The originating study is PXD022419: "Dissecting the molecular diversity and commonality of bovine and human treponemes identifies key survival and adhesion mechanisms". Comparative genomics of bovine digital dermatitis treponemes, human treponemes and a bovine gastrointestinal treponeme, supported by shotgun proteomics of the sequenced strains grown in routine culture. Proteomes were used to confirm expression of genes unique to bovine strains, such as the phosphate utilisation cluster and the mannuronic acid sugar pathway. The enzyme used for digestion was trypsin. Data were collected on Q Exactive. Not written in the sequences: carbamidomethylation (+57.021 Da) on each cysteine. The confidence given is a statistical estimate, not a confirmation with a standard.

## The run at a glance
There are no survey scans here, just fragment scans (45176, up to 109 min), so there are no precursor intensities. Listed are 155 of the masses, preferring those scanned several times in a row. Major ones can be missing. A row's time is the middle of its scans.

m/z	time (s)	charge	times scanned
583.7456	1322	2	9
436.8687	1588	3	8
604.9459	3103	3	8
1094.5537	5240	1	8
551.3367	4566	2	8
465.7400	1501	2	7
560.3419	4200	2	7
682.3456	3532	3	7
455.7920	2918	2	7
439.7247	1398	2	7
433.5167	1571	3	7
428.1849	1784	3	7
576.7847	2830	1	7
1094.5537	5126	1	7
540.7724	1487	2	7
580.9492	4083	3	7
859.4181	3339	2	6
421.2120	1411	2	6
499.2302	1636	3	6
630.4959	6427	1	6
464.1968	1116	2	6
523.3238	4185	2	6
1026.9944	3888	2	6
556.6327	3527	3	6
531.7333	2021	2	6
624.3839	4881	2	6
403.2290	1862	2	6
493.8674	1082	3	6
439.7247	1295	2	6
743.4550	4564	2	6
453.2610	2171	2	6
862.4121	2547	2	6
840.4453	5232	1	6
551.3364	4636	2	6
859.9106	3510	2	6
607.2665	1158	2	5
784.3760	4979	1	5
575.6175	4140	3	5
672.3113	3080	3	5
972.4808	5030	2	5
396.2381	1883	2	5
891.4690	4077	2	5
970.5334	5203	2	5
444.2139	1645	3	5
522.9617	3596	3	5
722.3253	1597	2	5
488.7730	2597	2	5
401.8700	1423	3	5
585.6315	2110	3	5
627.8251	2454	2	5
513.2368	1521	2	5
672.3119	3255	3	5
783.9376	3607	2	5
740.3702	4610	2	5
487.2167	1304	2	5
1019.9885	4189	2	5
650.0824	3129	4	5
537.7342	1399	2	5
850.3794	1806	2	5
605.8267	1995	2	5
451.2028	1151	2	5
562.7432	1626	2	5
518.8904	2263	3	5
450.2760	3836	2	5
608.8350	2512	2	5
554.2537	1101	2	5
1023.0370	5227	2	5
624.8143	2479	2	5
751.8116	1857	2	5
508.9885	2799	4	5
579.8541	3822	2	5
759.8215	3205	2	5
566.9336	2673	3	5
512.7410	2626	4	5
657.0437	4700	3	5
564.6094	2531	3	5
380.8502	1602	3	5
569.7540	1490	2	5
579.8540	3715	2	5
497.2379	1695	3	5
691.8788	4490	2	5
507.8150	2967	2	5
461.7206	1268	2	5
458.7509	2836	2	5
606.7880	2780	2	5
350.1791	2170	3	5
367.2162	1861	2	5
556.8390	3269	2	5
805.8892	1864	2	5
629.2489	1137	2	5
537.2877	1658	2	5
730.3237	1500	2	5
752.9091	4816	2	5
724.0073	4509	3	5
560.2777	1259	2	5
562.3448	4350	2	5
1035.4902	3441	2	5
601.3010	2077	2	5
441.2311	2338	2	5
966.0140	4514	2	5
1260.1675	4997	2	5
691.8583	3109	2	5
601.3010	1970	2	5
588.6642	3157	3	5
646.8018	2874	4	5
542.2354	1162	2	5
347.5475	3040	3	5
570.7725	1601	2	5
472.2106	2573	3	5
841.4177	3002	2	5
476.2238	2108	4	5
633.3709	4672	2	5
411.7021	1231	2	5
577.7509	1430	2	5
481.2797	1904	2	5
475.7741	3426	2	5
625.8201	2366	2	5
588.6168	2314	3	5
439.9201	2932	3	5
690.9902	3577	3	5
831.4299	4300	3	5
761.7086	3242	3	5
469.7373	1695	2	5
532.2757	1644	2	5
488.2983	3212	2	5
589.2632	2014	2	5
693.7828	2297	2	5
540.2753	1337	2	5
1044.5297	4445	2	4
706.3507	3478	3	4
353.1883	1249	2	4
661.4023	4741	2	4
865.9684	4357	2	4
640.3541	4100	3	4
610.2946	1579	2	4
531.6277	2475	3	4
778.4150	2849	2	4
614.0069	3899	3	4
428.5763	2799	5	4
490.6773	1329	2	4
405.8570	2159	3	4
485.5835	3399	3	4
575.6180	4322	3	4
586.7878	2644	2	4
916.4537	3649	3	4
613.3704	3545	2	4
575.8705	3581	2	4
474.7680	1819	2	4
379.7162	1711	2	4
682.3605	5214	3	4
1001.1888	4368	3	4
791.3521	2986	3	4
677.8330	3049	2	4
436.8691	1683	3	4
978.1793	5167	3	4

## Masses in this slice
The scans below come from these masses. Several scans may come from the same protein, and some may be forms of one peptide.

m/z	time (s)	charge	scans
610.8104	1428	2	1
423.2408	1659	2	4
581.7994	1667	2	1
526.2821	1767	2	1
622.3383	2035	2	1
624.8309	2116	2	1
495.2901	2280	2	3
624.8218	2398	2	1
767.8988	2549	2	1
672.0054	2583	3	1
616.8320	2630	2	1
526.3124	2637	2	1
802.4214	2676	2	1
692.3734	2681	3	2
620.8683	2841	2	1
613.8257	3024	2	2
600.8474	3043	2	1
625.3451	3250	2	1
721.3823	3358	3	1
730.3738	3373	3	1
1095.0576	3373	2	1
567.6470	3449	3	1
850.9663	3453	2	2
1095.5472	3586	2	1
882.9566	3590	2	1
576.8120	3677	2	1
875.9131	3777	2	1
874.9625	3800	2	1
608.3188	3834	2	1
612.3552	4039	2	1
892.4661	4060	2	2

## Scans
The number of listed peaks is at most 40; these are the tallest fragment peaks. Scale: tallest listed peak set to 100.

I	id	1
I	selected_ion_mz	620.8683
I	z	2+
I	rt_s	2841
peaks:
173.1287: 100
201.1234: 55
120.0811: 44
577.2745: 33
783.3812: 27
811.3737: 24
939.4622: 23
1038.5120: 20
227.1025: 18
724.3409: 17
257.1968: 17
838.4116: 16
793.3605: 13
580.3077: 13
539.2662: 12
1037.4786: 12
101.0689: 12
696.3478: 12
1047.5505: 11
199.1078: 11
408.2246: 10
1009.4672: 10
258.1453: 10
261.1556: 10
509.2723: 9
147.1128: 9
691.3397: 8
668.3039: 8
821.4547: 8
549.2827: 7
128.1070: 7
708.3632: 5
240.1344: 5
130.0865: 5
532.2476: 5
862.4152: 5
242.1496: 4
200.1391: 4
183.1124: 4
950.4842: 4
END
Sequences that fit:
1) QVLQALGDGIVK: 0.60
Source protein: RND family efflux transporter MFP subunit (TPE_0413, S6A7Y8, Treponema pedis), if the peptide is right
Matched peaks:
- 130.0865: y1-NH3+
- 147.1128: y1+
- 200.1391: a2+
Probable co-eluting peptide: RFGSEFSPELQASFQK, charge 3, m/z 619.98; its peaks: y4+ 509.2723, b5+ 577.2745, y5+ 580.3077, y6+ 708.3632, b6+ 724.3409, b7+ 811.3737, y7+ 821.4547, y9+ 1047.5505

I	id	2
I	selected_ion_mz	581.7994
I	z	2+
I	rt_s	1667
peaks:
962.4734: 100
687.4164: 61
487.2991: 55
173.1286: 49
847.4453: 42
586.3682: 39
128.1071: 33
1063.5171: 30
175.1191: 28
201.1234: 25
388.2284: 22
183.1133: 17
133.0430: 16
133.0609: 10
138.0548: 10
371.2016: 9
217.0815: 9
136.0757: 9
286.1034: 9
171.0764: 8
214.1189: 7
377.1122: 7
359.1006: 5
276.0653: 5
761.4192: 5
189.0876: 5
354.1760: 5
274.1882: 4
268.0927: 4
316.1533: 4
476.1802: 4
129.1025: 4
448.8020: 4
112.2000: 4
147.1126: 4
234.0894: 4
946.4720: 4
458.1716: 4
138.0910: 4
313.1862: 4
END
Sequences that fit:
1) VTDCTVVNVR: 0.99
Source protein: Large ribosomal subunit protein uL23 (rplW, S6A263, Treponema pedis)
Matched peaks:
- 133.0430: imm. C(cam)
- 173.1286: a2+
- 175.1191: y1+
- 183.1133: b2-H2O+
- 189.0876: int TD-CO
- 201.1234: b2+
- 214.1189: int VN
- 217.0815: int TD
- 274.1882: y2+
- 276.0653: int DC
- 313.1862: int VVN
- 316.1533: b3+
- 359.1006: int TDC-H2O
- 371.2016: y3-NH3+
- 377.1122: int TDC
- 388.2284: y3+
- 458.1716: b4-H2O+
- 476.1802: b4+
- 487.2991: y4+
- 586.3682: y5+
- 687.4164: y6+
- 847.4453: y7+
- 962.4734: y8+
- 1063.5171: y9+

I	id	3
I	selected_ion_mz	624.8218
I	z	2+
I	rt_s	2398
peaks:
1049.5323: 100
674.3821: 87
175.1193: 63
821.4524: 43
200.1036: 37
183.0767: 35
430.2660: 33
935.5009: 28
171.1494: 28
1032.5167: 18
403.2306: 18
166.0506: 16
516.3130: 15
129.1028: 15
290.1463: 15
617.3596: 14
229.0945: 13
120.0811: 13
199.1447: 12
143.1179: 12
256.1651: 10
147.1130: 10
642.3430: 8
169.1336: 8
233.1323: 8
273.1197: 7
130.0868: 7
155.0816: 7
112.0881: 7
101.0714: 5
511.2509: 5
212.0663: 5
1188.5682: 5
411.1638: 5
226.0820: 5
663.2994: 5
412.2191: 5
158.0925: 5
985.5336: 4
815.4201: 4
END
Sequences that fit:
1) AQNNFGTLIDR: 0.99
Source protein: RND family efflux transporter MFP subunit (TPE_0413, S6A7Y8, Treponema pedis)
Matched peaks:
- 101.0714: imm. Q
- 112.0881: imm. R-NH3
- 120.0811: imm. F
- 158.0925: y1-NH3+
- 175.1193: y1+
- 183.0767: b2-NH3+
- 200.1036: b2+
- 229.0945: int NN
- 273.1197: y2-NH3+
- 290.1463: y2+
- 403.2306: y3+
- 411.1638: b4-NH3+
- 516.3130: y4+
- 617.3596: y5+
- 674.3821: y6+
- 821.4524: y7+
- 935.5009: y8+
- 1032.5167: y9-NH3+
- 1049.5323: y9+

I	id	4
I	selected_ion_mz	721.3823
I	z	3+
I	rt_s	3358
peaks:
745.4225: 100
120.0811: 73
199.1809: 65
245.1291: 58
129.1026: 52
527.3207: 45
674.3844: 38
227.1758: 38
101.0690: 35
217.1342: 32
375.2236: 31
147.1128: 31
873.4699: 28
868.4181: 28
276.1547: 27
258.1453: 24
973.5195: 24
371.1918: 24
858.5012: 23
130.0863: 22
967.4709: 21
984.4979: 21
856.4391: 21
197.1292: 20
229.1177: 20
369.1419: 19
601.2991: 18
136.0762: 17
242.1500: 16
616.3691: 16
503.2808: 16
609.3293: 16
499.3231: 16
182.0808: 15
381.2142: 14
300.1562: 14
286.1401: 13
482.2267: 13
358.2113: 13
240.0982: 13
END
Sequences that fit:
1) KGDLIFALDSTQQELQVEK: 0.99
Source protein: RND family efflux transporter MFP subunit (TPE_0413, S6A7Y8, Treponema pedis)
Matched peaks:
- 120.0811: imm. F
- 129.1026: y1-H2O+
- 130.0863: y1-NH3+
- 147.1128: y1+
- 199.1809: int LI-CO
- 227.1758: int LI
- 229.1177: int DL
- 242.1500: int LQ
- 258.1453: y2-H2O+
- 276.1547: y2+
- 286.1401: int GDL
- 300.1562: int ALD
- 371.1918: int QEL
- 375.2236: y3+
- 499.3231: a5+
- 503.2808: y4+
- 527.3207: b5+
- 616.3691: y5+
- 674.3844: b6+
- 745.4225: b7+
- 856.4391: y7-NH3+
- 858.5012: b8+
- 873.4699: y7+
- 973.5195: b9+
- 984.4979: y8-NH3+

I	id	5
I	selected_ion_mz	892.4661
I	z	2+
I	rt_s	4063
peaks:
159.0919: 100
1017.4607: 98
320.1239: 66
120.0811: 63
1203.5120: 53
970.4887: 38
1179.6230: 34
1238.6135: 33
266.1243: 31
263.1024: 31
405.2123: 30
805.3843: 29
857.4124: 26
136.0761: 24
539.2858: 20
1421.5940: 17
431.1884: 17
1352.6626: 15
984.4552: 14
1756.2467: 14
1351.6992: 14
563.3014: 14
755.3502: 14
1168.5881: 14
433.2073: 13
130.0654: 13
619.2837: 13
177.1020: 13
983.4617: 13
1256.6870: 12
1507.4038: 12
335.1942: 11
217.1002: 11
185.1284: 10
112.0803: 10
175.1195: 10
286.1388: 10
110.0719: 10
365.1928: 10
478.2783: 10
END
Sequences that fit:
1) FDGIIAALDISEGTYAK: 0.90
Source protein: RND family efflux transporter MFP subunit (TPE_0413, S6A7Y8, Treponema pedis)
Matched peaks:
- 120.0811: imm. F
- 136.0761: imm. Y
- 263.1024: b2+
- 286.1388: int DGI
- 320.1239: b3+
- 405.2123: a4+
- 433.2073: b4+
- 539.2858: y5+
- 755.3502: y7+
- 983.4617: y9+
- 1238.6135: y12+
- 1351.6992: y13+
Probable co-eluting peptide: GAHVLYTDIWVSMGEPDSVWEER, charge 3, m/z 892.75; its peaks: y1+ 175.1195, b3+ 266.1243, b4+ 365.1928, b5+ 478.2783, y4+ 619.2837, y6+ 805.3843, b8+ 857.4124, b9+ 970.4887, y8+ 1017.4607, y12+ 1421.5940

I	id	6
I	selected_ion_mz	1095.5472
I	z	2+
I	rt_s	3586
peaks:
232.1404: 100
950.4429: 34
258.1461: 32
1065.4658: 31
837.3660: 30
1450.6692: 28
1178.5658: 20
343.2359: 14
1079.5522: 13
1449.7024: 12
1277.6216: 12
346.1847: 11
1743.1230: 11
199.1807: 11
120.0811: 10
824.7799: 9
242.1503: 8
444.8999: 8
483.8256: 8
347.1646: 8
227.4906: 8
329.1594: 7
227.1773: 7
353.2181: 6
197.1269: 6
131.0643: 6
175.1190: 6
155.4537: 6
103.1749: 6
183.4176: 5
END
Sequences that fit:
1) ILSGLQEGDVLDITSTSNN(+0.98)GR: 0.95
Source protein: RND family efflux transporter MFP subunit (TPE_0413, S6A7Y8, Treponema pedis)
Matched peaks:
- 175.1190: y1+
- 199.1807: a2+
- 227.1773: b2+
- 232.1404: y2+
- 242.1503: int LQ
- 258.1461: int LSG
- 347.1646: y3+
- 353.2181: b4-H2O+
- 837.3660: y8+
- 950.4429: y9+
- 1065.4658: y10+
- 1178.5658: y11+
- 1277.6216: y12+
- 1449.7024: y14+

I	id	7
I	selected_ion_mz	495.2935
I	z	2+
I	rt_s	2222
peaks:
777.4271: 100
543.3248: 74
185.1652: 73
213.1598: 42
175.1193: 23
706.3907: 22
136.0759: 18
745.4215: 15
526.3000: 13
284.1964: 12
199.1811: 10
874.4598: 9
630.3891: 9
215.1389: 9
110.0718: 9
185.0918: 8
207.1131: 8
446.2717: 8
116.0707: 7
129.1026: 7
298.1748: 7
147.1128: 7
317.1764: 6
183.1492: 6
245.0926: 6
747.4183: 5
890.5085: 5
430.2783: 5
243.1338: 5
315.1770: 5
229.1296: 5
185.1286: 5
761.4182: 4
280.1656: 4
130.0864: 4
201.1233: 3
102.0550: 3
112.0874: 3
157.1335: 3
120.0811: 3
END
Sequences that fit:
1) VIAYPSIAR: 0.99
Source protein: RND family efflux transporter MFP subunit (TPE_0413, S6A7Y8, Treponema pedis)
Matched peaks:
- 112.0874: imm. R-NH3
- 136.0759: imm. Y
- 157.1335: int IA-CO
- 175.1193: y1+
- 185.0918: int PS
- 185.1286: int IA
- 185.1652: a2+
- 201.1233: int SI
- 213.1598: b2+
- 229.1296: y2-NH3+
- 280.1656: int PSI-H2O
- 284.1964: b3+
- 298.1748: int PSI
- 446.2717: y4+
- 526.3000: b5-H2O+
- 543.3248: y5+
- 706.3907: y6+
- 777.4271: y7+
- 890.5085: y8+
Probable co-eluting peptide: IEDSIAALR, charge 2, m/z 494.28; its peaks: b2+ 243.1338, y4+ 430.2783, y6+ 630.3891, y7+ 745.4215, y8+ 874.4598

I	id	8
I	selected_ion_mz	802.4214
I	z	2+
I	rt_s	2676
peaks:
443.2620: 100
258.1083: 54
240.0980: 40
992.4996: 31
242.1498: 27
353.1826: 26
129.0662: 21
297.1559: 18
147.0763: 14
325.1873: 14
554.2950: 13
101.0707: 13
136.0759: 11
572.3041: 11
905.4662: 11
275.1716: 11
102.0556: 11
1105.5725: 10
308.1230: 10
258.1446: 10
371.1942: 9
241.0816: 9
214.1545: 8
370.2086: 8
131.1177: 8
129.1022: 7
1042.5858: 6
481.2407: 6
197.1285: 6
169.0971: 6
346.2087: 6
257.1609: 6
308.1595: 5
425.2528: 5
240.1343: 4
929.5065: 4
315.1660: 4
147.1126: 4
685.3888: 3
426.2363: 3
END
Sequences that fit:
1) EQIQISGYIEPAQK: 0.99
Source protein: RND family efflux transporter MFP subunit (TPE_0413, S6A7Y8, Treponema pedis)
Matched peaks:
- 101.0707: imm. Q
- 102.0556: a1+
- 129.1022: y1-H2O+
- 136.0759: imm. Y
- 147.1126: y1+
- 169.0971: int PA
- 214.1545: int QI-CO
- 240.0980: b2-H2O+
- 241.0816: b2-NH3+
- 242.1498: int QI
- 257.1609: y2-H2O+
- 258.1083: b2+
- 258.1446: y2-NH3+
- 275.1716: y2+
- 297.1559: int PAQ
- 308.1230: int SGY
- 346.2087: y3+
- 353.1826: b3-H2O+
- 370.2086: int QIQ
- 371.1942: b3+
- 425.2528: y4-H2O+
- 426.2363: y4-NH3+
- 443.2620: y4+
- 481.2407: b4-H2O+
- 554.2950: y5-H2O+
- 572.3041: y5+
- 685.3888: y6+
- 905.4662: y8+
- 992.4996: y9+

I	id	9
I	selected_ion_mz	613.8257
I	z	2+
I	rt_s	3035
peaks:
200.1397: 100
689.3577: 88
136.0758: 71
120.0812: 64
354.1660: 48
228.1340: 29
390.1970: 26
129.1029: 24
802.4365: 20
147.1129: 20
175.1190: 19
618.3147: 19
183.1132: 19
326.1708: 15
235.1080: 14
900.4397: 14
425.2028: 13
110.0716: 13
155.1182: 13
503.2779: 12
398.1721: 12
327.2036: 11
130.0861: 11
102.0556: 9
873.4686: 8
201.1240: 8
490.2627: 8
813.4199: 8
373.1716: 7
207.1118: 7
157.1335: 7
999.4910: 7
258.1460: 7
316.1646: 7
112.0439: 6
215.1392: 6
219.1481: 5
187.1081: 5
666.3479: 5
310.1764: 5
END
Sequences that fit:
1) (-17.03)-QELAIAQESVR: 0.90
Source protein: RND family efflux transporter MFP subunit (TPE_0413, S6A7Y8, Treponema pedis)
Matched peaks:
- 102.0556: imm. E
- 175.1190: y1+
- 326.1708: a3+
- 354.1660: b3+
- 425.2028: b4+
- 490.2627: y4+
- 618.3147: y5+
- 689.3577: y6+
- 802.4365: y7+
Probable co-eluting peptide: NLVSFYINEK, charge 2, m/z 613.83; its peaks: y1+ 147.1129, b2+ 228.1340, b3+ 327.2036, y3+ 390.1970, y5+ 666.3479, y7+ 900.4397

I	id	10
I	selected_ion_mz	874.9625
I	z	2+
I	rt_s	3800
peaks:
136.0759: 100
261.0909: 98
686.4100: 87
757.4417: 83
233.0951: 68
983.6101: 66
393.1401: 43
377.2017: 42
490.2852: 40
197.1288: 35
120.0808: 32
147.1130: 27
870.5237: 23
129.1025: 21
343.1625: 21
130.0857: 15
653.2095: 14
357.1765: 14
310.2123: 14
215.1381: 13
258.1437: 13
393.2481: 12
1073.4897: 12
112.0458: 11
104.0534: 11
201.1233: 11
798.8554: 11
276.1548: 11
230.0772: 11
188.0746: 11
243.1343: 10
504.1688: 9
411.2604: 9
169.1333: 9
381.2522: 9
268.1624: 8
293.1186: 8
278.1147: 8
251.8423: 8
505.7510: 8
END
Sequences that fit:
1) MEYNDILIAPVLTEK: 0.99
Source protein: Large ribosomal subunit protein uL23 (rplW, S6A263, Treponema pedis)
Matched peaks:
- 104.0534: imm. M
- 129.1025: y1-H2O+
- 130.0857: y1-NH3+
- 136.0759: imm. Y
- 147.1130: y1+
- 169.1333: int PV-CO
- 197.1288: int PV
- 215.1381: int LT
- 230.0772: int ND
- 233.0951: a2+
- 258.1437: y2-H2O+
- 261.0909: b2+
- 268.1624: int APV
- 276.1548: y2+
- 278.1147: int YN
- 310.2123: int PVL
- 343.1625: int NDI
- 377.2017: y3+
- 393.1401: int YND
- 411.2604: int PVLT
- 490.2852: y4+
- 686.4100: y6+
- 757.4417: y7+
- 870.5237: y8+
- 983.6101: y9+

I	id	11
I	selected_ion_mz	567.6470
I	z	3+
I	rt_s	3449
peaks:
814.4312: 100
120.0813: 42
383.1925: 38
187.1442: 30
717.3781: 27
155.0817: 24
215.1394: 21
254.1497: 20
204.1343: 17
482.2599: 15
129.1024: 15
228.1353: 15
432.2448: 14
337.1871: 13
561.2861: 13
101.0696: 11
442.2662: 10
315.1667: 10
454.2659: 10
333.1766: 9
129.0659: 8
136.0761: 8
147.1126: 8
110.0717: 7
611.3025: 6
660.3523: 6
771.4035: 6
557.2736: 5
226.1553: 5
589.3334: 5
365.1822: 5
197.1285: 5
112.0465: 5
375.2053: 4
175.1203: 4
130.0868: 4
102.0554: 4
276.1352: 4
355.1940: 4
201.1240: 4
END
Sequences that fit:
1) TLLNFQAVPGVEVEGK: 0.99
Source protein: RND family efflux transporter MFP subunit (TPE_0413, S6A7Y8, Treponema pedis)
Matched peaks:
- 101.0696: imm. Q
- 102.0554: imm. E
- 120.0813: imm. F
- 129.1024: y1-H2O+
- 130.0868: y1-NH3+
- 147.1126: y1+
- 155.0817: int PG
- 187.1442: a2+
- 197.1285: b2-H2O+
- 204.1343: y2+
- 215.1394: b2+
- 228.1353: int LN
- 254.1497: int VPG
- 276.1352: int FQ
- 315.1667: y3-H2O+
- 333.1766: y3+
- 375.2053: int LNF
- 383.1925: int PGVE
- 432.2448: y4+
- 442.2662: b4+
- 482.2599: int PGVEV
- 561.2861: y5+
- 589.3334: b5+
- 611.3025: int PGVEVE
- 660.3523: y6+
- 717.3781: y7+
- 771.4035: b7-NH3+
- 814.4312: y8+

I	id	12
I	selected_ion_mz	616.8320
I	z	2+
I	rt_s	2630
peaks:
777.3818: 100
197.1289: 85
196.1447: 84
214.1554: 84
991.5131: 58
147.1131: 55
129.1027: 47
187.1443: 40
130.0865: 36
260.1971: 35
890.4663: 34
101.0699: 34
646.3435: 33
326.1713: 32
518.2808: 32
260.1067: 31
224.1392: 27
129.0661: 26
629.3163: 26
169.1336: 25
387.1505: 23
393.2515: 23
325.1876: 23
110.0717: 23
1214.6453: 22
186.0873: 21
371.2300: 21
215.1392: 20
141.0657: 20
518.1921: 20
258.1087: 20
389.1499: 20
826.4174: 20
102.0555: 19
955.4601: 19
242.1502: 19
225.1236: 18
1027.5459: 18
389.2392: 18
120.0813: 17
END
Sequences that fit:
1) QLTLMQEELK: 0.99
Source protein: RND family efflux transporter MFP subunit (TPE_0413, S6A7Y8, Treponema pedis)
Matched peaks:
- 101.0699: a1+
- 102.0555: imm. E
- 129.1027: y1-H2O+
- 130.0865: y1-NH3+
- 147.1131: y1+
- 187.1443: int LT-CO
- 197.1289: int LT-H2O
- 214.1554: a2+
- 215.1392: int LT
- 224.1392: b2-H2O+
- 225.1236: b2-NH3+
- 242.1502: b2+
- 258.1087: int QE
- 260.1067: int MQ
- 260.1971: y2+
- 325.1876: b3-H2O+
- 326.1713: b3-NH3+
- 371.2300: y3-H2O+
- 387.1505: int QEE
- 389.1499: int MQE
- 389.2392: y3+
- 518.1921: int MQEE
- 518.2808: y4+
- 629.3163: y5-NH3+
- 646.3435: y5+
- 777.3818: y6+
- 826.4174: b7-H2O+
- 890.4663: y7+
- 955.4601: b8-H2O+
- 991.5131: y8+

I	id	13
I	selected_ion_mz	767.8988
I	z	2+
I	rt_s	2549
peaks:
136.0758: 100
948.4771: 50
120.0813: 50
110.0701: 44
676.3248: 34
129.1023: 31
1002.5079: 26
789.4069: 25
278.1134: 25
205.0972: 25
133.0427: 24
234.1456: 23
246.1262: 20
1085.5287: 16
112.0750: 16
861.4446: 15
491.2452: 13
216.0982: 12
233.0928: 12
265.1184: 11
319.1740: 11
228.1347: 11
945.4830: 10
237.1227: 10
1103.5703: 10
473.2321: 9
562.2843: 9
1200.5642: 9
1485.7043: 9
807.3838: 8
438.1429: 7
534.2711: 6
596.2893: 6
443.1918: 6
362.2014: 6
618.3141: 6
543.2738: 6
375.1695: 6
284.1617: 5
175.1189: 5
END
Sequences that fit:
1) FGLNTGGVINAEQSK: 0.99
Source protein: Phosphohexose mutase (TPE_2574, S6A534, Treponema pedis)
Matched peaks:
- 120.0813: imm. F
- 129.1023: y1-H2O+
- 205.0972: b2+
- 216.0982: int TGG
- 234.1456: y2+
- 362.2014: y3+
- 473.2321: y4-H2O+
- 491.2452: y4+
- 543.2738: y11-H2O++
- 562.2843: y5+
- 676.3248: y6+
- 789.4069: y7+
- 945.4830: y9+
- 1002.5079: y10+
- 1103.5703: y11+
- 1200.5642: y12-NH3+
Probable co-eluting peptide: YNCLTYVDDAHSSGVLGESGR, charge 3, m/z 767.35; its peaks: y1+ 175.1189, b2+ 278.1134, y3+ 319.1740, b3+ 438.1429, y9+ 861.4446, y10+ 948.4771, y11+ 1085.5287

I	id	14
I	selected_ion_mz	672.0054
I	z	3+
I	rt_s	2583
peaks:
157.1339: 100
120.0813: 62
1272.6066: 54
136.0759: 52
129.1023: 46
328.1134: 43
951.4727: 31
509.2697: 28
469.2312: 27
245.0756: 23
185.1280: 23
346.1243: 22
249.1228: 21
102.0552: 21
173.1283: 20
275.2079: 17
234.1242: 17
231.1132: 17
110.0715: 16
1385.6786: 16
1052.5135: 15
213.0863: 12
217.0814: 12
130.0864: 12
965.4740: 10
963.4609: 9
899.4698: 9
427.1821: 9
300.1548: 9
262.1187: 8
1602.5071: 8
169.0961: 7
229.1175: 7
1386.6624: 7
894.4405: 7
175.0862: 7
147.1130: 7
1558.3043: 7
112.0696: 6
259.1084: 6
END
Sequences that fit:
1) ALDETVLGYTGPTEEYKK: 0.99
Source protein: cysteine-S-conjugate beta-lyase (TPE_1090, S6A3I5, Treponema pedis)
Matched peaks:
- 102.0552: imm. E
- 129.1023: y1-H2O+
- 130.0864: y1-NH3+
- 136.0759: imm. Y
- 147.1130: y1+
- 157.1339: a2+
- 185.1280: b2+
- 217.0814: int DE-CO
- 229.1175: int LD
- 245.0756: int DE
- 275.2079: y2+
- 300.1548: b3+
- 328.1134: int DET-H2O
- 346.1243: int DET
- 894.4405: y7+
- 951.4727: y8+
- 963.4609: y17-NH3++
- 1052.5135: y9+
- 1272.6066: y11+
- 1385.6786: y12+

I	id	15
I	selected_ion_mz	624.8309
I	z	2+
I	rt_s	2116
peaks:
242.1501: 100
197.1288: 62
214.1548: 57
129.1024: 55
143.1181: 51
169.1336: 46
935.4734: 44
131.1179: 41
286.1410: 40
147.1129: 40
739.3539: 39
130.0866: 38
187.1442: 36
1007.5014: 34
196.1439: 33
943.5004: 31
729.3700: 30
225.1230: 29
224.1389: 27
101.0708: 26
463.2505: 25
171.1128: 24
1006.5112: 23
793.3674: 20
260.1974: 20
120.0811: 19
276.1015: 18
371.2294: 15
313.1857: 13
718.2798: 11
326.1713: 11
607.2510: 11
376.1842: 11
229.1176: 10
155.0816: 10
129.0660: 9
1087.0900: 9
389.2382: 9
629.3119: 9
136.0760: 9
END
Relative to scan 12, this peptide measures about 16.00 Da heavier. The peaks in common include scan 12's b2+, y1+, y2+ and y3+. Shifted by that mass: scan 12's y6+ to 793.3674, y8+ to 1007.5014.
Sequences that fit:
1) QLTLM(+15.99)QEELK: 0.99
Source protein: RND family efflux transporter MFP subunit (TPE_0413, S6A7Y8, Treponema pedis)
Matched peaks:
- 101.0708: a1+
- 129.1024: y1-H2O+
- 130.0866: y1-NH3+
- 147.1129: y1+
- 214.1548: a2+
- 224.1389: b2-H2O+
- 225.1230: b2-NH3+
- 242.1501: b2+
- 260.1974: y2+
- 326.1713: b3-NH3+
- 371.2294: y3-H2O+
- 389.2382: y3+
- 629.3119: y5-NH3+
- 793.3674: y6+
- 1007.5014: y8+

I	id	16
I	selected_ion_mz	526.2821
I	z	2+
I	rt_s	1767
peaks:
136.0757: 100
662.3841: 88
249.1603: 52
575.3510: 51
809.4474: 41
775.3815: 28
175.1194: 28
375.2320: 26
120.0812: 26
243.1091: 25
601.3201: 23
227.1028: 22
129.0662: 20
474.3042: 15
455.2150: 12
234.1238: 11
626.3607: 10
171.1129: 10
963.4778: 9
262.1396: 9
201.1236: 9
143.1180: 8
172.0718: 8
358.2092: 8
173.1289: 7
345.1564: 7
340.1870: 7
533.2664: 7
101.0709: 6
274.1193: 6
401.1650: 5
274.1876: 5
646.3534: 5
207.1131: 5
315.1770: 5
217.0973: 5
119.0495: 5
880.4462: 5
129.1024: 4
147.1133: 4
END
Sequences that fit:
1) AGNFSTVTVR: 0.99
Source protein: RND family efflux transporter MFP subunit (TPE_0413, S6A7Y8, Treponema pedis)
Matched peaks:
- 101.0709: a2+
- 120.0812: imm. F
- 129.0662: b2+
- 172.0718: int GN
- 173.1289: int TV-CO
- 175.1194: y1+
- 201.1236: int TV
- 243.1091: b3+
- 274.1876: y2+
- 358.2092: y3-NH3+
- 375.2320: y3+
- 474.3042: y4+
- 575.3510: y5+
- 662.3841: y6+
- 809.4474: y7+

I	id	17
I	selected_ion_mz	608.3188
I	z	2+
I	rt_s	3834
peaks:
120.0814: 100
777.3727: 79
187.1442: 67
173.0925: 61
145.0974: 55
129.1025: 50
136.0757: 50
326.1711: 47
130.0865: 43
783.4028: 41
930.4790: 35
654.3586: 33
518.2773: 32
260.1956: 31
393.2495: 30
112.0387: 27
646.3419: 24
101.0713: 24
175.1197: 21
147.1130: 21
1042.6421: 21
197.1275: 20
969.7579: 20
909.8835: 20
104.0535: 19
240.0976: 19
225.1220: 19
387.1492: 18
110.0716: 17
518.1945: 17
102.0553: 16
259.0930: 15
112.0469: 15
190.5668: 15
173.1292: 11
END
Relative to scan 12, this peptide measures about 17.03 Da lighter. The peaks in common include that scan's y1+, y2+, y4+, y5+ and y6+. Moved by the same mass: scan 12's b2+ to 225.1220.
Sequences that fit:
1) (-17.03)-QLTLMQEELK: 0.99
Source protein: RND family efflux transporter MFP subunit (TPE_0413, S6A7Y8, Treponema pedis)
Matched peaks:
- 101.0713: imm. Q
- 102.0553: imm. E
- 104.0535: imm. M
- 112.0387: b1+
- 129.1025: y1-H2O+
- 130.0865: y1-NH3+
- 147.1130: y1+
- 197.1275: a2+
- 225.1220: b2+
- 260.1956: y2+
- 326.1711: b3+
- 387.1492: int QEE
- 518.2773: y4+
- 646.3419: y5+
- 777.3727: y6+

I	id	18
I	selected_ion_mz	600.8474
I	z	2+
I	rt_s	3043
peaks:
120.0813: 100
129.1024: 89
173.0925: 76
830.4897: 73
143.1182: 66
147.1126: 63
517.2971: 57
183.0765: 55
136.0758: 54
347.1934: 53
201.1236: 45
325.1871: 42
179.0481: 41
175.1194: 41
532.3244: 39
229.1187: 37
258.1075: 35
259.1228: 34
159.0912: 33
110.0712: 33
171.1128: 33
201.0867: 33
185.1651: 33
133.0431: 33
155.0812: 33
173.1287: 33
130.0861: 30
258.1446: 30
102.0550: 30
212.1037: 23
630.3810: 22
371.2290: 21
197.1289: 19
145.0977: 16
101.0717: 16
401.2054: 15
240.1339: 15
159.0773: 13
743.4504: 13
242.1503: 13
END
Sequences that fit:
1) EAGISLIGIAEK: 0.98
Source protein: Phosphohexose mutase (TPE_2574, S6A534, Treponema pedis)
Matched peaks:
- 102.0550: a1+
- 129.1024: y1-H2O+
- 130.0861: y1-NH3+
- 147.1126: y1+
- 173.0925: a2+
- 183.0765: b2-H2O+
- 201.0867: b2+
- 242.1503: int AGI
- 258.1075: b3+
- 258.1446: y2-H2O+
- 347.1934: y3+
- 371.2290: int GISL
- 517.2971: y5+
- 630.3810: y6+
- 830.4897: y8+

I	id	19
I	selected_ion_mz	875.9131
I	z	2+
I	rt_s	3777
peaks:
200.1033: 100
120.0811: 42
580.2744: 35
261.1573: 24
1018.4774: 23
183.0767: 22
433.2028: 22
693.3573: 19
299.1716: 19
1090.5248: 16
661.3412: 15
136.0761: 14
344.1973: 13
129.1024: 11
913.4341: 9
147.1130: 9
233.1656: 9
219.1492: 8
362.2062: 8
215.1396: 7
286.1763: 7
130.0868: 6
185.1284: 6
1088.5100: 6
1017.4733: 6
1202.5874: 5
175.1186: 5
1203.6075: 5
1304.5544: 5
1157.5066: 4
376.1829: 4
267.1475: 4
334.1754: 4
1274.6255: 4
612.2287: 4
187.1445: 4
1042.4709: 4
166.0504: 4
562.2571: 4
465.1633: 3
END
Sequences that fit:
1) AQVFFN(+0.98)EGYIFGDGGK as its M+1 isotope: 0.90
Source protein: cysteine-S-conjugate beta-lyase (TPE_1090, S6A3I5, Treponema pedis)
Matched peaks:
- 120.0811: imm. F
- 129.1024: y1-H2O+
- 130.0868: y1-NH3+
- 136.0761: imm. Y
- 147.1130: y1+
- 183.0767: b2-NH3+
- 200.1033: b2+
- 261.1573: y3+
- 299.1716: b3+
- 334.1754: int GYI
- 376.1829: y4+
- 433.2028: y5+
- 465.1633: int N(+0.98)EGY
- 562.2571: y6-H2O+
- 580.2744: y6+
- 693.3573: y7+
- 913.4341: y9+
- 1042.4709: y10+
- 1157.5066: y11+
- 1304.5544: y12+

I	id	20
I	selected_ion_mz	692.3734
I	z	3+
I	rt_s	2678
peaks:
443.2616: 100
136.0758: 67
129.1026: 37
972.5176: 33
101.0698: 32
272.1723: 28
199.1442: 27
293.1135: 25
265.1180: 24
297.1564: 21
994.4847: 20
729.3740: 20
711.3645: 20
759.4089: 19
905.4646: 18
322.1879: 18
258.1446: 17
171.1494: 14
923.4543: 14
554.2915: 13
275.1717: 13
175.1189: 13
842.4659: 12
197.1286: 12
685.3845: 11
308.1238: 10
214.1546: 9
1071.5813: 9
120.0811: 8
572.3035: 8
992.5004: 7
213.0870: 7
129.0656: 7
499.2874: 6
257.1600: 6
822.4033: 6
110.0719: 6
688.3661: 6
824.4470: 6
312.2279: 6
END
Against scan 8, the neutral mass is about 471.27 Da heavier. Recurring here: that scan's y2+, y4+, y5+, y6+, y8+ and y9+. Moved by the same mass: scan 8's b2+ to 729.3740 (b6+ here), b3+ to 842.4659 (b7+ here).
Sequences that fit:
1) ETIKEQIQISGYIEPAQK: 0.90
Source protein: RND family efflux transporter MFP subunit (TPE_0413, S6A7Y8, Treponema pedis)
Matched peaks:
- 101.0698: imm. Q
- 129.1026: y1-H2O+
- 136.0758: imm. Y
- 213.0870: b2-H2O+
- 257.1600: y2-H2O+
- 258.1446: y2-NH3+
- 275.1717: y2+
- 297.1564: int PAQ
- 308.1238: int SGY
- 443.2616: y4+
- 499.2874: int IKEQ
- 554.2915: y5-H2O+
- 572.3035: y5+
- 685.3845: y6+
- 711.3645: b6-H2O+
- 729.3740: b6+
- 824.4470: b7-H2O+
- 842.4659: b7+
- 905.4646: y8+
- 992.5004: y9+

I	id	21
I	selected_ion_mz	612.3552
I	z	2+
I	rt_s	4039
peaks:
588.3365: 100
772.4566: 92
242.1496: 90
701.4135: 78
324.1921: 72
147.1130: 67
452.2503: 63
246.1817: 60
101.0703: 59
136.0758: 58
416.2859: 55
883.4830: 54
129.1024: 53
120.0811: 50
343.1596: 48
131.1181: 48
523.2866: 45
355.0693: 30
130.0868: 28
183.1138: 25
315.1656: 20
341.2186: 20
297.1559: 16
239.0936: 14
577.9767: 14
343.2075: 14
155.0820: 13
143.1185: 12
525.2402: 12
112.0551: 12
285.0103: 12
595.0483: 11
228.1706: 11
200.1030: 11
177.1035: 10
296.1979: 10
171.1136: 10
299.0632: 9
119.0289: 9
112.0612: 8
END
Sequences that fit:
1) (-17.03)-QVLQALGDGIVK: 0.99
Source protein: RND family efflux transporter MFP subunit (TPE_0413, S6A7Y8, Treponema pedis)
Matched peaks:
- 101.0703: imm. Q
- 129.1024: y1-H2O+
- 130.0868: y1-NH3+
- 143.1185: int LG-CO
- 147.1130: y1+
- 171.1136: int LG
- 183.1138: a2+
- 200.1030: int QA
- 228.1706: y2-H2O+
- 242.1496: int LQ
- 246.1817: y2+
- 296.1979: a3+
- 324.1921: b3+
- 341.2186: int VLQ
- 343.1596: int LGDG
- 416.2859: y4+
- 452.2503: b4+
- 523.2866: b5+
- 588.3365: y6+
- 701.4135: y7+
- 772.4566: y8+
- 883.4830: y9-NH3+

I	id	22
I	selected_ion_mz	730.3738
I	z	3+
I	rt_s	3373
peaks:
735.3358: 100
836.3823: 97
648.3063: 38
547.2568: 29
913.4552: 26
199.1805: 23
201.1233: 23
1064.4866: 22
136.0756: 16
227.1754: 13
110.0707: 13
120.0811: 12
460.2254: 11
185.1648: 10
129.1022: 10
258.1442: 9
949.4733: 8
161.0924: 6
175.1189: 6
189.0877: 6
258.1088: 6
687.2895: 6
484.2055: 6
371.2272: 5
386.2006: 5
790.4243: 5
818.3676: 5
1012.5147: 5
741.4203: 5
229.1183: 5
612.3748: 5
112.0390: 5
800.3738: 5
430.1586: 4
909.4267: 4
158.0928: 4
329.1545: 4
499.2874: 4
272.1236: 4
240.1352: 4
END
Relative to scan 6, this peptide measures about 0.98 Da lighter. The peaks in common include that scan's b2+ and y1+. Moved by the same mass: that scan's y8+ to 836.3823, y9+ to 949.4733, y10+ to 1064.4866.
Sequences that fit:
1) ILSGLQEGDVLDITSTSNNGR: 0.99
Source protein: RND family efflux transporter MFP subunit (TPE_0413, S6A7Y8, Treponema pedis)
Matched peaks:
- 158.0928: y1-NH3+
- 161.0924: int TS-CO
- 175.1189: y1+
- 189.0877: int TS
- 199.1805: a2+
- 201.1233: int LS
- 227.1754: b2+
- 229.1183: int LD
- 240.1352: int LSG-H2O
- 258.1088: int QE
- 258.1442: int LSG
- 272.1236: int GDV
- 329.1545: y3-NH3+
- 371.2272: b4+
- 386.2006: int SGLQ
- 430.1586: int QEGD
- 460.2254: y4+
- 547.2568: y5+
- 612.3748: b6+
- 648.3063: y6+
- 735.3358: y7+
- 741.4203: b7+
- 818.3676: y8-H2O+
- 836.3823: y8+
- 913.4552: b9+
- 949.4733: y9+
- 1012.5147: b10+
- 1064.4866: y10+

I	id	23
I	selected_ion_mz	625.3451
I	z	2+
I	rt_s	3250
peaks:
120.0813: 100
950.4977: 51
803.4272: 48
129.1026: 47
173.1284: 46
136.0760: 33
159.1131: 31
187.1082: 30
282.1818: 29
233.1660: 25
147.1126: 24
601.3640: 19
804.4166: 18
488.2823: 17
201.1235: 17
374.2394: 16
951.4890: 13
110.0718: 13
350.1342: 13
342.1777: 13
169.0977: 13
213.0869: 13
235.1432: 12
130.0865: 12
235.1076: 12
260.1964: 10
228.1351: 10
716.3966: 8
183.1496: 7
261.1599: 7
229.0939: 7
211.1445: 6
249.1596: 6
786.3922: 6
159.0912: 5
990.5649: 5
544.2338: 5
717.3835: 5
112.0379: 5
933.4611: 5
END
Sequences that fit:
1) VSIFSDLNNLK: 0.99
Source protein: AAA-ATPase-like domain-containing protein (HMPREF9195_01380, A0AA87NM25, Treponema medium)
Matched peaks:
- 120.0813: imm. F
- 129.1026: y1-H2O+
- 130.0865: y1-NH3+
- 147.1126: y1+
- 159.1131: a2+
- 169.0977: b2-H2O+
- 173.1284: int SI-CO
- 187.1082: b2+
- 201.1235: int SI
- 228.1351: int LN
- 229.0939: int NN
- 233.1660: int IF-CO
- 235.1076: int FS
- 260.1964: y2+
- 261.1599: int IF
- 282.1818: b3-H2O+
- 342.1777: int LNN
- 350.1342: int FSD
- 374.2394: y3+
- 488.2823: y4+
- 601.3640: y5+
- 716.3966: y6+
- 786.3922: y7-NH3+
- 803.4272: y7+
- 933.4611: y8-NH3+
- 950.4977: y8+

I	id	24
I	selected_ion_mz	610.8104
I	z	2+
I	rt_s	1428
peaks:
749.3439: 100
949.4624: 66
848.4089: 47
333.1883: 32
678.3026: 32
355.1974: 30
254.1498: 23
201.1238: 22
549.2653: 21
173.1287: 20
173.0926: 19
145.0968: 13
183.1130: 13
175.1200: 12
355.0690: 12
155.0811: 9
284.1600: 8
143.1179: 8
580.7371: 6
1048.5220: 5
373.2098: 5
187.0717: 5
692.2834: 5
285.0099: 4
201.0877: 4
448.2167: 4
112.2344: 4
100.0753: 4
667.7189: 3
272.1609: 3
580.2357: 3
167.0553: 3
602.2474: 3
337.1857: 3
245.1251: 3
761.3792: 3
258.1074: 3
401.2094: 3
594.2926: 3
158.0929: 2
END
Sequences that fit:
1) ATVTVAETDASR: 0.99
Source protein: RND family efflux transporter MFP subunit (TPE_0413, S6A7Y8, Treponema pedis)
Matched peaks:
- 145.0968: a2+
- 155.0811: b2-H2O+
- 158.0929: y1-NH3+
- 173.0926: b2+
- 173.1287: int TV-CO
- 175.1200: y1+
- 183.1130: int TV-H2O
- 187.0717: int DA
- 201.0877: int AE
- 201.1238: int TV
- 245.1251: y2-NH3+
- 254.1498: b3-H2O+
- 272.1609: b3+
- 333.1883: y3+
- 355.1974: b4-H2O+
- 373.2098: b4+
- 448.2167: y4+
- 549.2653: y5+
- 678.3026: y6+
- 749.3439: y7+
- 848.4089: y8+
- 949.4624: y9+
- 1048.5220: y10+

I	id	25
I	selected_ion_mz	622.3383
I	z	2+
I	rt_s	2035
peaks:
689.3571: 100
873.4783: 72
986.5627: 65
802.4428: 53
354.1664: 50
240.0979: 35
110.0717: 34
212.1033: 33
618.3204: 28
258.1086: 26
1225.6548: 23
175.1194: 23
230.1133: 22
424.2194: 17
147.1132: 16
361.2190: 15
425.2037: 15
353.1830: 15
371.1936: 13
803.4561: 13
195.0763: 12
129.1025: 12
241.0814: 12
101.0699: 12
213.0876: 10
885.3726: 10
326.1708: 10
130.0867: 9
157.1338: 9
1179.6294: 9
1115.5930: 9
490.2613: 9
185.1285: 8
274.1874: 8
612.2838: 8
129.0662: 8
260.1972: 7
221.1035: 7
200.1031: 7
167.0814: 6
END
Against scan 9, the neutral mass is about 17.03 Da heavier. Shared peaks include that scan's y1+, y4+, y5+, y6+ and y7+. Moved by the same mass: that scan's b3+ to 371.1936.
Sequences that fit:
1) QELAIAQESVR: 0.99
Source protein: RND family efflux transporter MFP subunit (TPE_0413, S6A7Y8, Treponema pedis)
Matched peaks:
- 101.0699: a1+
- 157.1338: int LA-CO
- 175.1194: y1+
- 185.1285: int LA
- 200.1031: int AQ
- 230.1133: a2+
- 240.0979: b2-H2O+
- 241.0814: b2-NH3+
- 258.1086: b2+
- 274.1874: y2+
- 353.1830: b3-H2O+
- 354.1664: b3-NH3+
- 361.2190: y3+
- 371.1936: b3+
- 424.2194: b4-H2O+
- 425.2037: b4-NH3+
- 490.2613: y4+
- 618.3204: y5+
- 689.3571: y6+
- 802.4428: y7+
- 873.4783: y8+
- 986.5627: y9+

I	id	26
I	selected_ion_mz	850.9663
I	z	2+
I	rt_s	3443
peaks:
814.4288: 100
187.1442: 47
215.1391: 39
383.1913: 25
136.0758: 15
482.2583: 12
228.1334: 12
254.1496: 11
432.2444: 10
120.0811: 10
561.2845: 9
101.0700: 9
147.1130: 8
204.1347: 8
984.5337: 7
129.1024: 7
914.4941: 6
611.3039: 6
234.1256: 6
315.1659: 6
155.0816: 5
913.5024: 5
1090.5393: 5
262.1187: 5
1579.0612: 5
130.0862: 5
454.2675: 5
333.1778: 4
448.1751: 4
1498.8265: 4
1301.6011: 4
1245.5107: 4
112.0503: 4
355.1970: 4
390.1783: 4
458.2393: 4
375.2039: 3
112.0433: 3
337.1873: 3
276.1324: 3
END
Same neutral mass as scan 11, at another charge and at about the same time. Recurring here: that scan's b2+, y1+, y2+, y3+, y4+, y5+ and y8+.
Sequences that fit:
1) TLLNFQAVPGVEVEGK: 0.99
Source protein: RND family efflux transporter MFP subunit (TPE_0413, S6A7Y8, Treponema pedis)
Matched peaks:
- 101.0700: imm. Q
- 120.0811: imm. F
- 129.1024: y1-H2O+
- 130.0862: y1-NH3+
- 147.1130: y1+
- 155.0816: int PG
- 187.1442: a2+
- 204.1347: y2+
- 215.1391: b2+
- 228.1334: int LN
- 234.1256: int NF-CO
- 254.1496: int VPG
- 262.1187: int NF
- 276.1324: int FQ
- 315.1659: y3-H2O+
- 333.1778: y3+
- 375.2039: int LNF
- 383.1913: int PGVE
- 390.1783: int NFQ
- 432.2444: y4+
- 482.2583: int PGVEV
- 561.2845: y5+
- 611.3039: int PGVEVE
- 814.4288: y8+
- 913.5024: y9+

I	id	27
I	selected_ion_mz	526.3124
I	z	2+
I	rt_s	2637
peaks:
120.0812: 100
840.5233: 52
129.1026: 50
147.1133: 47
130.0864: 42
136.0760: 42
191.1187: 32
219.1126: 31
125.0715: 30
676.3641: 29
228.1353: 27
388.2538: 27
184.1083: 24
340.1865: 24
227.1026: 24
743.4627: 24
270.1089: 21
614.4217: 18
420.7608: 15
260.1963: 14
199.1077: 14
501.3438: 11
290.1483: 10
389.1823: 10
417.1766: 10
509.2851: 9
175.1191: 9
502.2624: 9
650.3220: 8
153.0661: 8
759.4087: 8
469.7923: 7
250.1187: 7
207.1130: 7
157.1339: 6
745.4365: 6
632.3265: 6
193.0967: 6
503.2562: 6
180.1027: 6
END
Sequences that fit:
1) NPPELIAGLK: 0.99
Source protein: cysteine-S-conjugate beta-lyase (TPE_1090, S6A3I5, Treponema pedis)
Matched peaks:
- 129.1026: y1-H2O+
- 130.0864: y1-NH3+
- 147.1133: y1+
- 184.1083: a2+
- 260.1963: y2+
- 340.1865: int PEL
- 388.2538: y4+
- 420.7608: y8++
- 501.3438: y5+
- 614.4217: y6+
- 743.4627: y7+
- 840.5233: y8+

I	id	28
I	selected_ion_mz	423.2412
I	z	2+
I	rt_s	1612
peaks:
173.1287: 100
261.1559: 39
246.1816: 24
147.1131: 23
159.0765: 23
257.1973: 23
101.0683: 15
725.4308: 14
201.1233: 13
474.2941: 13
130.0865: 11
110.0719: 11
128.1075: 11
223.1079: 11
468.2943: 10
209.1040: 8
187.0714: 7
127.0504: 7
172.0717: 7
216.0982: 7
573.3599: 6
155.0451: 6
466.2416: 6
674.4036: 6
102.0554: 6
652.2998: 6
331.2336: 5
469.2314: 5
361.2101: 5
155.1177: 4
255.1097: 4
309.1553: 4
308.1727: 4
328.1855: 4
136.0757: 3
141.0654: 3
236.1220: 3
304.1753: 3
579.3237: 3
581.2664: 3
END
Sequences that fit:
1) GNTVLDVK: 0.99
Source protein: RND family efflux transporter MFP subunit (TPE_0413, S6A7Y8, Treponema pedis)
Matched peaks:
- 130.0865: y1-NH3+
- 147.1131: y1+
- 155.0451: b2-NH3+
- 172.0717: b2+
- 246.1816: y2+
- 255.1097: b3-H2O+
- 328.1855: int VLD
- 361.2101: y3+
- 474.2941: y4+
- 573.3599: y5+
- 674.4036: y6+

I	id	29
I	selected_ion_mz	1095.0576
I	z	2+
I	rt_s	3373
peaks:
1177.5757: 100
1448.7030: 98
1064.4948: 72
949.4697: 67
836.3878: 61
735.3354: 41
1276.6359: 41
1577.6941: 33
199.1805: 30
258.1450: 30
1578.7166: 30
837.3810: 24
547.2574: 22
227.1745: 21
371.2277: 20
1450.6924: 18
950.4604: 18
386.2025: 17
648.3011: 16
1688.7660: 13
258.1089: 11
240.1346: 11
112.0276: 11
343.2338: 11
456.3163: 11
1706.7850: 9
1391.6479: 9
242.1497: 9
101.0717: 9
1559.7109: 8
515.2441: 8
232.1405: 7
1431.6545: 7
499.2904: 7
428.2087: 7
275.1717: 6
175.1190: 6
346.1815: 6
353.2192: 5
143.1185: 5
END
The same neutral mass as scan 22, at another charge and at about the same time. Recurring here: that scan's b4+, y1+, y5+, y6+, y7+, y8+, y9+ and y10+.
Sequences that fit:
1) ILSGLQEGDVLDITSTSNNGR: 0.99
Source protein: RND family efflux transporter MFP subunit (TPE_0413, S6A7Y8, Treponema pedis)
Matched peaks:
- 101.0717: imm. Q
- 175.1190: y1+
- 199.1805: a2+
- 227.1745: b2+
- 232.1405: y2+
- 240.1346: int LSG-H2O
- 242.1497: int LQ
- 258.1089: int QE
- 258.1450: int LSG
- 343.2338: a4+
- 346.1815: y3+
- 353.2192: b4-H2O+
- 371.2277: b4+
- 386.2025: int SGLQ
- 547.2574: y5+
- 648.3011: y6+
- 735.3354: y7+
- 836.3878: y8+
- 949.4697: y9+
- 1064.4948: y10+
- 1177.5757: y11+
- 1276.6359: y12+
- 1431.6545: y14-NH3+
- 1448.7030: y14+
- 1559.7109: y15-H2O+
- 1688.7660: y16-NH3+

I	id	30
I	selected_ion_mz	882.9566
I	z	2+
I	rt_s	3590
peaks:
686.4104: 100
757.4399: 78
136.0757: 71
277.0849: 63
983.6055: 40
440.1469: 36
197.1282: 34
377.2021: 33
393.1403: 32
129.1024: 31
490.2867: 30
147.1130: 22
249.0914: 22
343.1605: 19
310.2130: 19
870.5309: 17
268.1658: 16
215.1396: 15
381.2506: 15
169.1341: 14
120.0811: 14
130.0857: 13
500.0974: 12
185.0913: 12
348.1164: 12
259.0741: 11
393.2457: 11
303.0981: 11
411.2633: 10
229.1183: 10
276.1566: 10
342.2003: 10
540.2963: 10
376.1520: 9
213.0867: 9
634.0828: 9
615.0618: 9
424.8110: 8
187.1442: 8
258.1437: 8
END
Compared with scan 10, the neutral mass is about 15.99 Da heavier. The peaks in common include scan 10's y1+, y2+, y3+, y4+, y6+, y7+, y8+ and y9+. Shifted by that mass: scan 10's b2+ to 277.0849.
Sequences that fit:
1) M(+15.99)EYNDILIAPVLTEK: 0.99
Source protein: Large ribosomal subunit protein uL23 (rplW, S6A263, Treponema pedis)
Matched peaks:
- 129.1024: y1-H2O+
- 130.0857: y1-NH3+
- 136.0757: imm. Y
- 147.1130: y1+
- 169.1341: int PV-CO
- 187.1442: int LT-CO
- 197.1282: int PV
- 213.0867: b2-CH4SO+
- 215.1396: int LT
- 229.1183: int DI
- 249.0914: a2+
- 258.1437: y2-H2O+
- 259.0741: b2-H2O+
- 268.1658: int APV
- 276.1566: y2+
- 277.0849: b2+
- 310.2130: int PVL
- 342.2003: int DIL
- 343.1605: int NDI
- 376.1520: b3-CH4SO+
- 377.2021: y3+
- 381.2506: int IAPV
- 393.1403: int YND
- 440.1469: b3+
- 490.2867: y4+
- 686.4104: y6+
- 757.4399: y7+
- 870.5309: y8+
- 983.6055: y9+

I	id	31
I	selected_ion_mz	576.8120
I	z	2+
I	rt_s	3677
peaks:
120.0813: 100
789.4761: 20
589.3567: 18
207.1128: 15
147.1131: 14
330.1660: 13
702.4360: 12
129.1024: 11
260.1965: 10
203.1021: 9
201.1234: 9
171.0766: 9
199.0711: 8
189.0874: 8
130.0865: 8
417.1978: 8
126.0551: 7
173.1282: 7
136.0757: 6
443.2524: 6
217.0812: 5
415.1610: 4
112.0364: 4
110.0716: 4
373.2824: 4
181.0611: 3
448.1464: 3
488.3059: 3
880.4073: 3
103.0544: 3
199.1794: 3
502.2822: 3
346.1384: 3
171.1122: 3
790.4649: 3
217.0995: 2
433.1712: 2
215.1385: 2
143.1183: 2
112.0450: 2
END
Sequences that fit:
1) ESFSLTDILK: 0.99
Source protein: Phosphohexose mutase (TPE_2574, S6A534, Treponema pedis)
Matched peaks:
- 120.0813: imm. F
- 129.1024: y1-H2O+
- 130.0865: y1-NH3+
- 147.1131: y1+
- 173.1282: int SL-CO
- 189.0874: a2+
- 199.0711: b2-H2O+
- 201.1234: int SL
- 215.1385: int LT
- 217.0812: b2+
- 260.1965: y2+
- 330.1660: int LTD
- 346.1384: b3-H2O+
- 373.2824: y3+
- 417.1978: int SLTD
- 433.1712: b4-H2O+
- 443.2524: int LTDI
- 488.3059: y4+
- 589.3567: y5+
- 702.4360: y6+
- 789.4761: y7+

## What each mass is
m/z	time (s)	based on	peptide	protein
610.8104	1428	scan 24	ATVTVAETDASR	RND family efflux transporter MFP subunit (S6A7Y8)
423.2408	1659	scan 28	GNTVLDVK	RND family efflux transporter MFP subunit (S6A7Y8)
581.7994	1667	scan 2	VTDCTVVNVR	rplW
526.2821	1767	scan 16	AGNFSTVTVR	RND family efflux transporter MFP subunit (S6A7Y8)
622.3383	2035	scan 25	QELAIAQESVR	RND family efflux transporter MFP subunit (S6A7Y8)
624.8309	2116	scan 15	QLTLM(+15.99)QEELK	RND family efflux transporter MFP subunit (S6A7Y8)
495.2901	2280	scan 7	VIAYPSIAR	RND family efflux transporter MFP subunit (S6A7Y8)
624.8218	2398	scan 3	AQNNFGTLIDR	RND family efflux transporter MFP subunit (S6A7Y8)
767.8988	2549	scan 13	FGLNTGGVINAEQSK	Phosphohexose mutase (S6A534)
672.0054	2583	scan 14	ALDETVLGYTGPTEEYKK	cysteine-S-conjugate beta-lyase (S6A3I5)
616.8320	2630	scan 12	QLTLMQEELK	RND family efflux transporter MFP subunit (S6A7Y8)
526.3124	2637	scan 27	NPPELIAGLK	cysteine-S-conjugate beta-lyase (S6A3I5)
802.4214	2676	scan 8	EQIQISGYIEPAQK	RND family efflux transporter MFP subunit (S6A7Y8)
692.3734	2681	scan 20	ETIKEQIQISGYIEPAQK	RND family efflux transporter MFP subunit (S6A7Y8)
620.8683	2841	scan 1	QVLQALGDGIVK (uncertain)	RND family efflux transporter MFP subunit (S6A7Y8), if the peptide is right
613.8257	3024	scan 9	(-17.03)-QELAIAQESVR	RND family efflux transporter MFP subunit (S6A7Y8)
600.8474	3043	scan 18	EAGISLIGIAEK	Phosphohexose mutase (S6A534)
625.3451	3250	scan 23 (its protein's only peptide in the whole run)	VSIFSDLNNLK	AAA-ATPase-like domain-containing protein (A0AA87NM25) (rests on one peptide)
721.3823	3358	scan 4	KGDLIFALDSTQQELQVEK	RND family efflux transporter MFP subunit (S6A7Y8)
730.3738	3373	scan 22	ILSGLQEGDVLDITSTSNNGR	RND family efflux transporter MFP subunit (S6A7Y8)
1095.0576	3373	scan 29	ILSGLQEGDVLDITSTSNNGR	RND family efflux transporter MFP subunit (S6A7Y8)
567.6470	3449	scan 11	TLLNFQAVPGVEVEGK	RND family efflux transporter MFP subunit (S6A7Y8)
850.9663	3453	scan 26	TLLNFQAVPGVEVEGK	RND family efflux transporter MFP subunit (S6A7Y8)
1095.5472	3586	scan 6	ILSGLQEGDVLDITSTSNN(+0.98)GR	RND family efflux transporter MFP subunit (S6A7Y8)
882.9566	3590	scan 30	M(+15.99)EYNDILIAPVLTEK	rplW
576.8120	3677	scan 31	ESFSLTDILK	Phosphohexose mutase (S6A534)
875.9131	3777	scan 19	AQVFFN(+0.98)EGYIFGDGGK as its M+1 isotope	cysteine-S-conjugate beta-lyase (S6A3I5)
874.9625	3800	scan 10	MEYNDILIAPVLTEK	rplW
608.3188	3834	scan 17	(-17.03)-QLTLMQEELK	RND family efflux transporter MFP subunit (S6A7Y8)
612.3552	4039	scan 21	(-17.03)-QVLQALGDGIVK	RND family efflux transporter MFP subunit (S6A7Y8)
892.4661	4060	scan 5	FDGIIAALDISEGTYAK	RND family efflux transporter MFP subunit (S6A7Y8)

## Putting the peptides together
- Scans 2, 10 and 30: 2 peptides of Large ribosomal subunit protein uL23 (rplW, S6A263, Treponema pedis). These scans cover residues 1-15 and 50-59 of its 94 residues.
- Scans 3, 4, 5, 6, 7, 8, 9, 11, 12, 15, 16, 17, 20, 21, 22, 24, 25, 26, 28 and 29: 14 peptides of RND family efflux transporter MFP subunit (TPE_0413, S6A7Y8, Treponema pedis). These scans cover residues 47-56, 58-87, 99-128, 133-142, 157-184, 189-200, 207-231, 237-244 and 315-335 of its 335 residues. Scan 1 may belong here too.
- Scans 13, 18 and 31: 3 peptides of Phosphohexose mutase (TPE_2574, S6A534, Treponema pedis). These scans cover residues 144-158, 266-277 and 482-491 of its 631 residues.
- Scans 14, 19 and 27: 3 peptides of cysteine-S-conjugate beta-lyase (TPE_1090, S6A3I5, Treponema pedis). These scans cover residues 78-87, 89-106 and 383-398 of its 425 residues.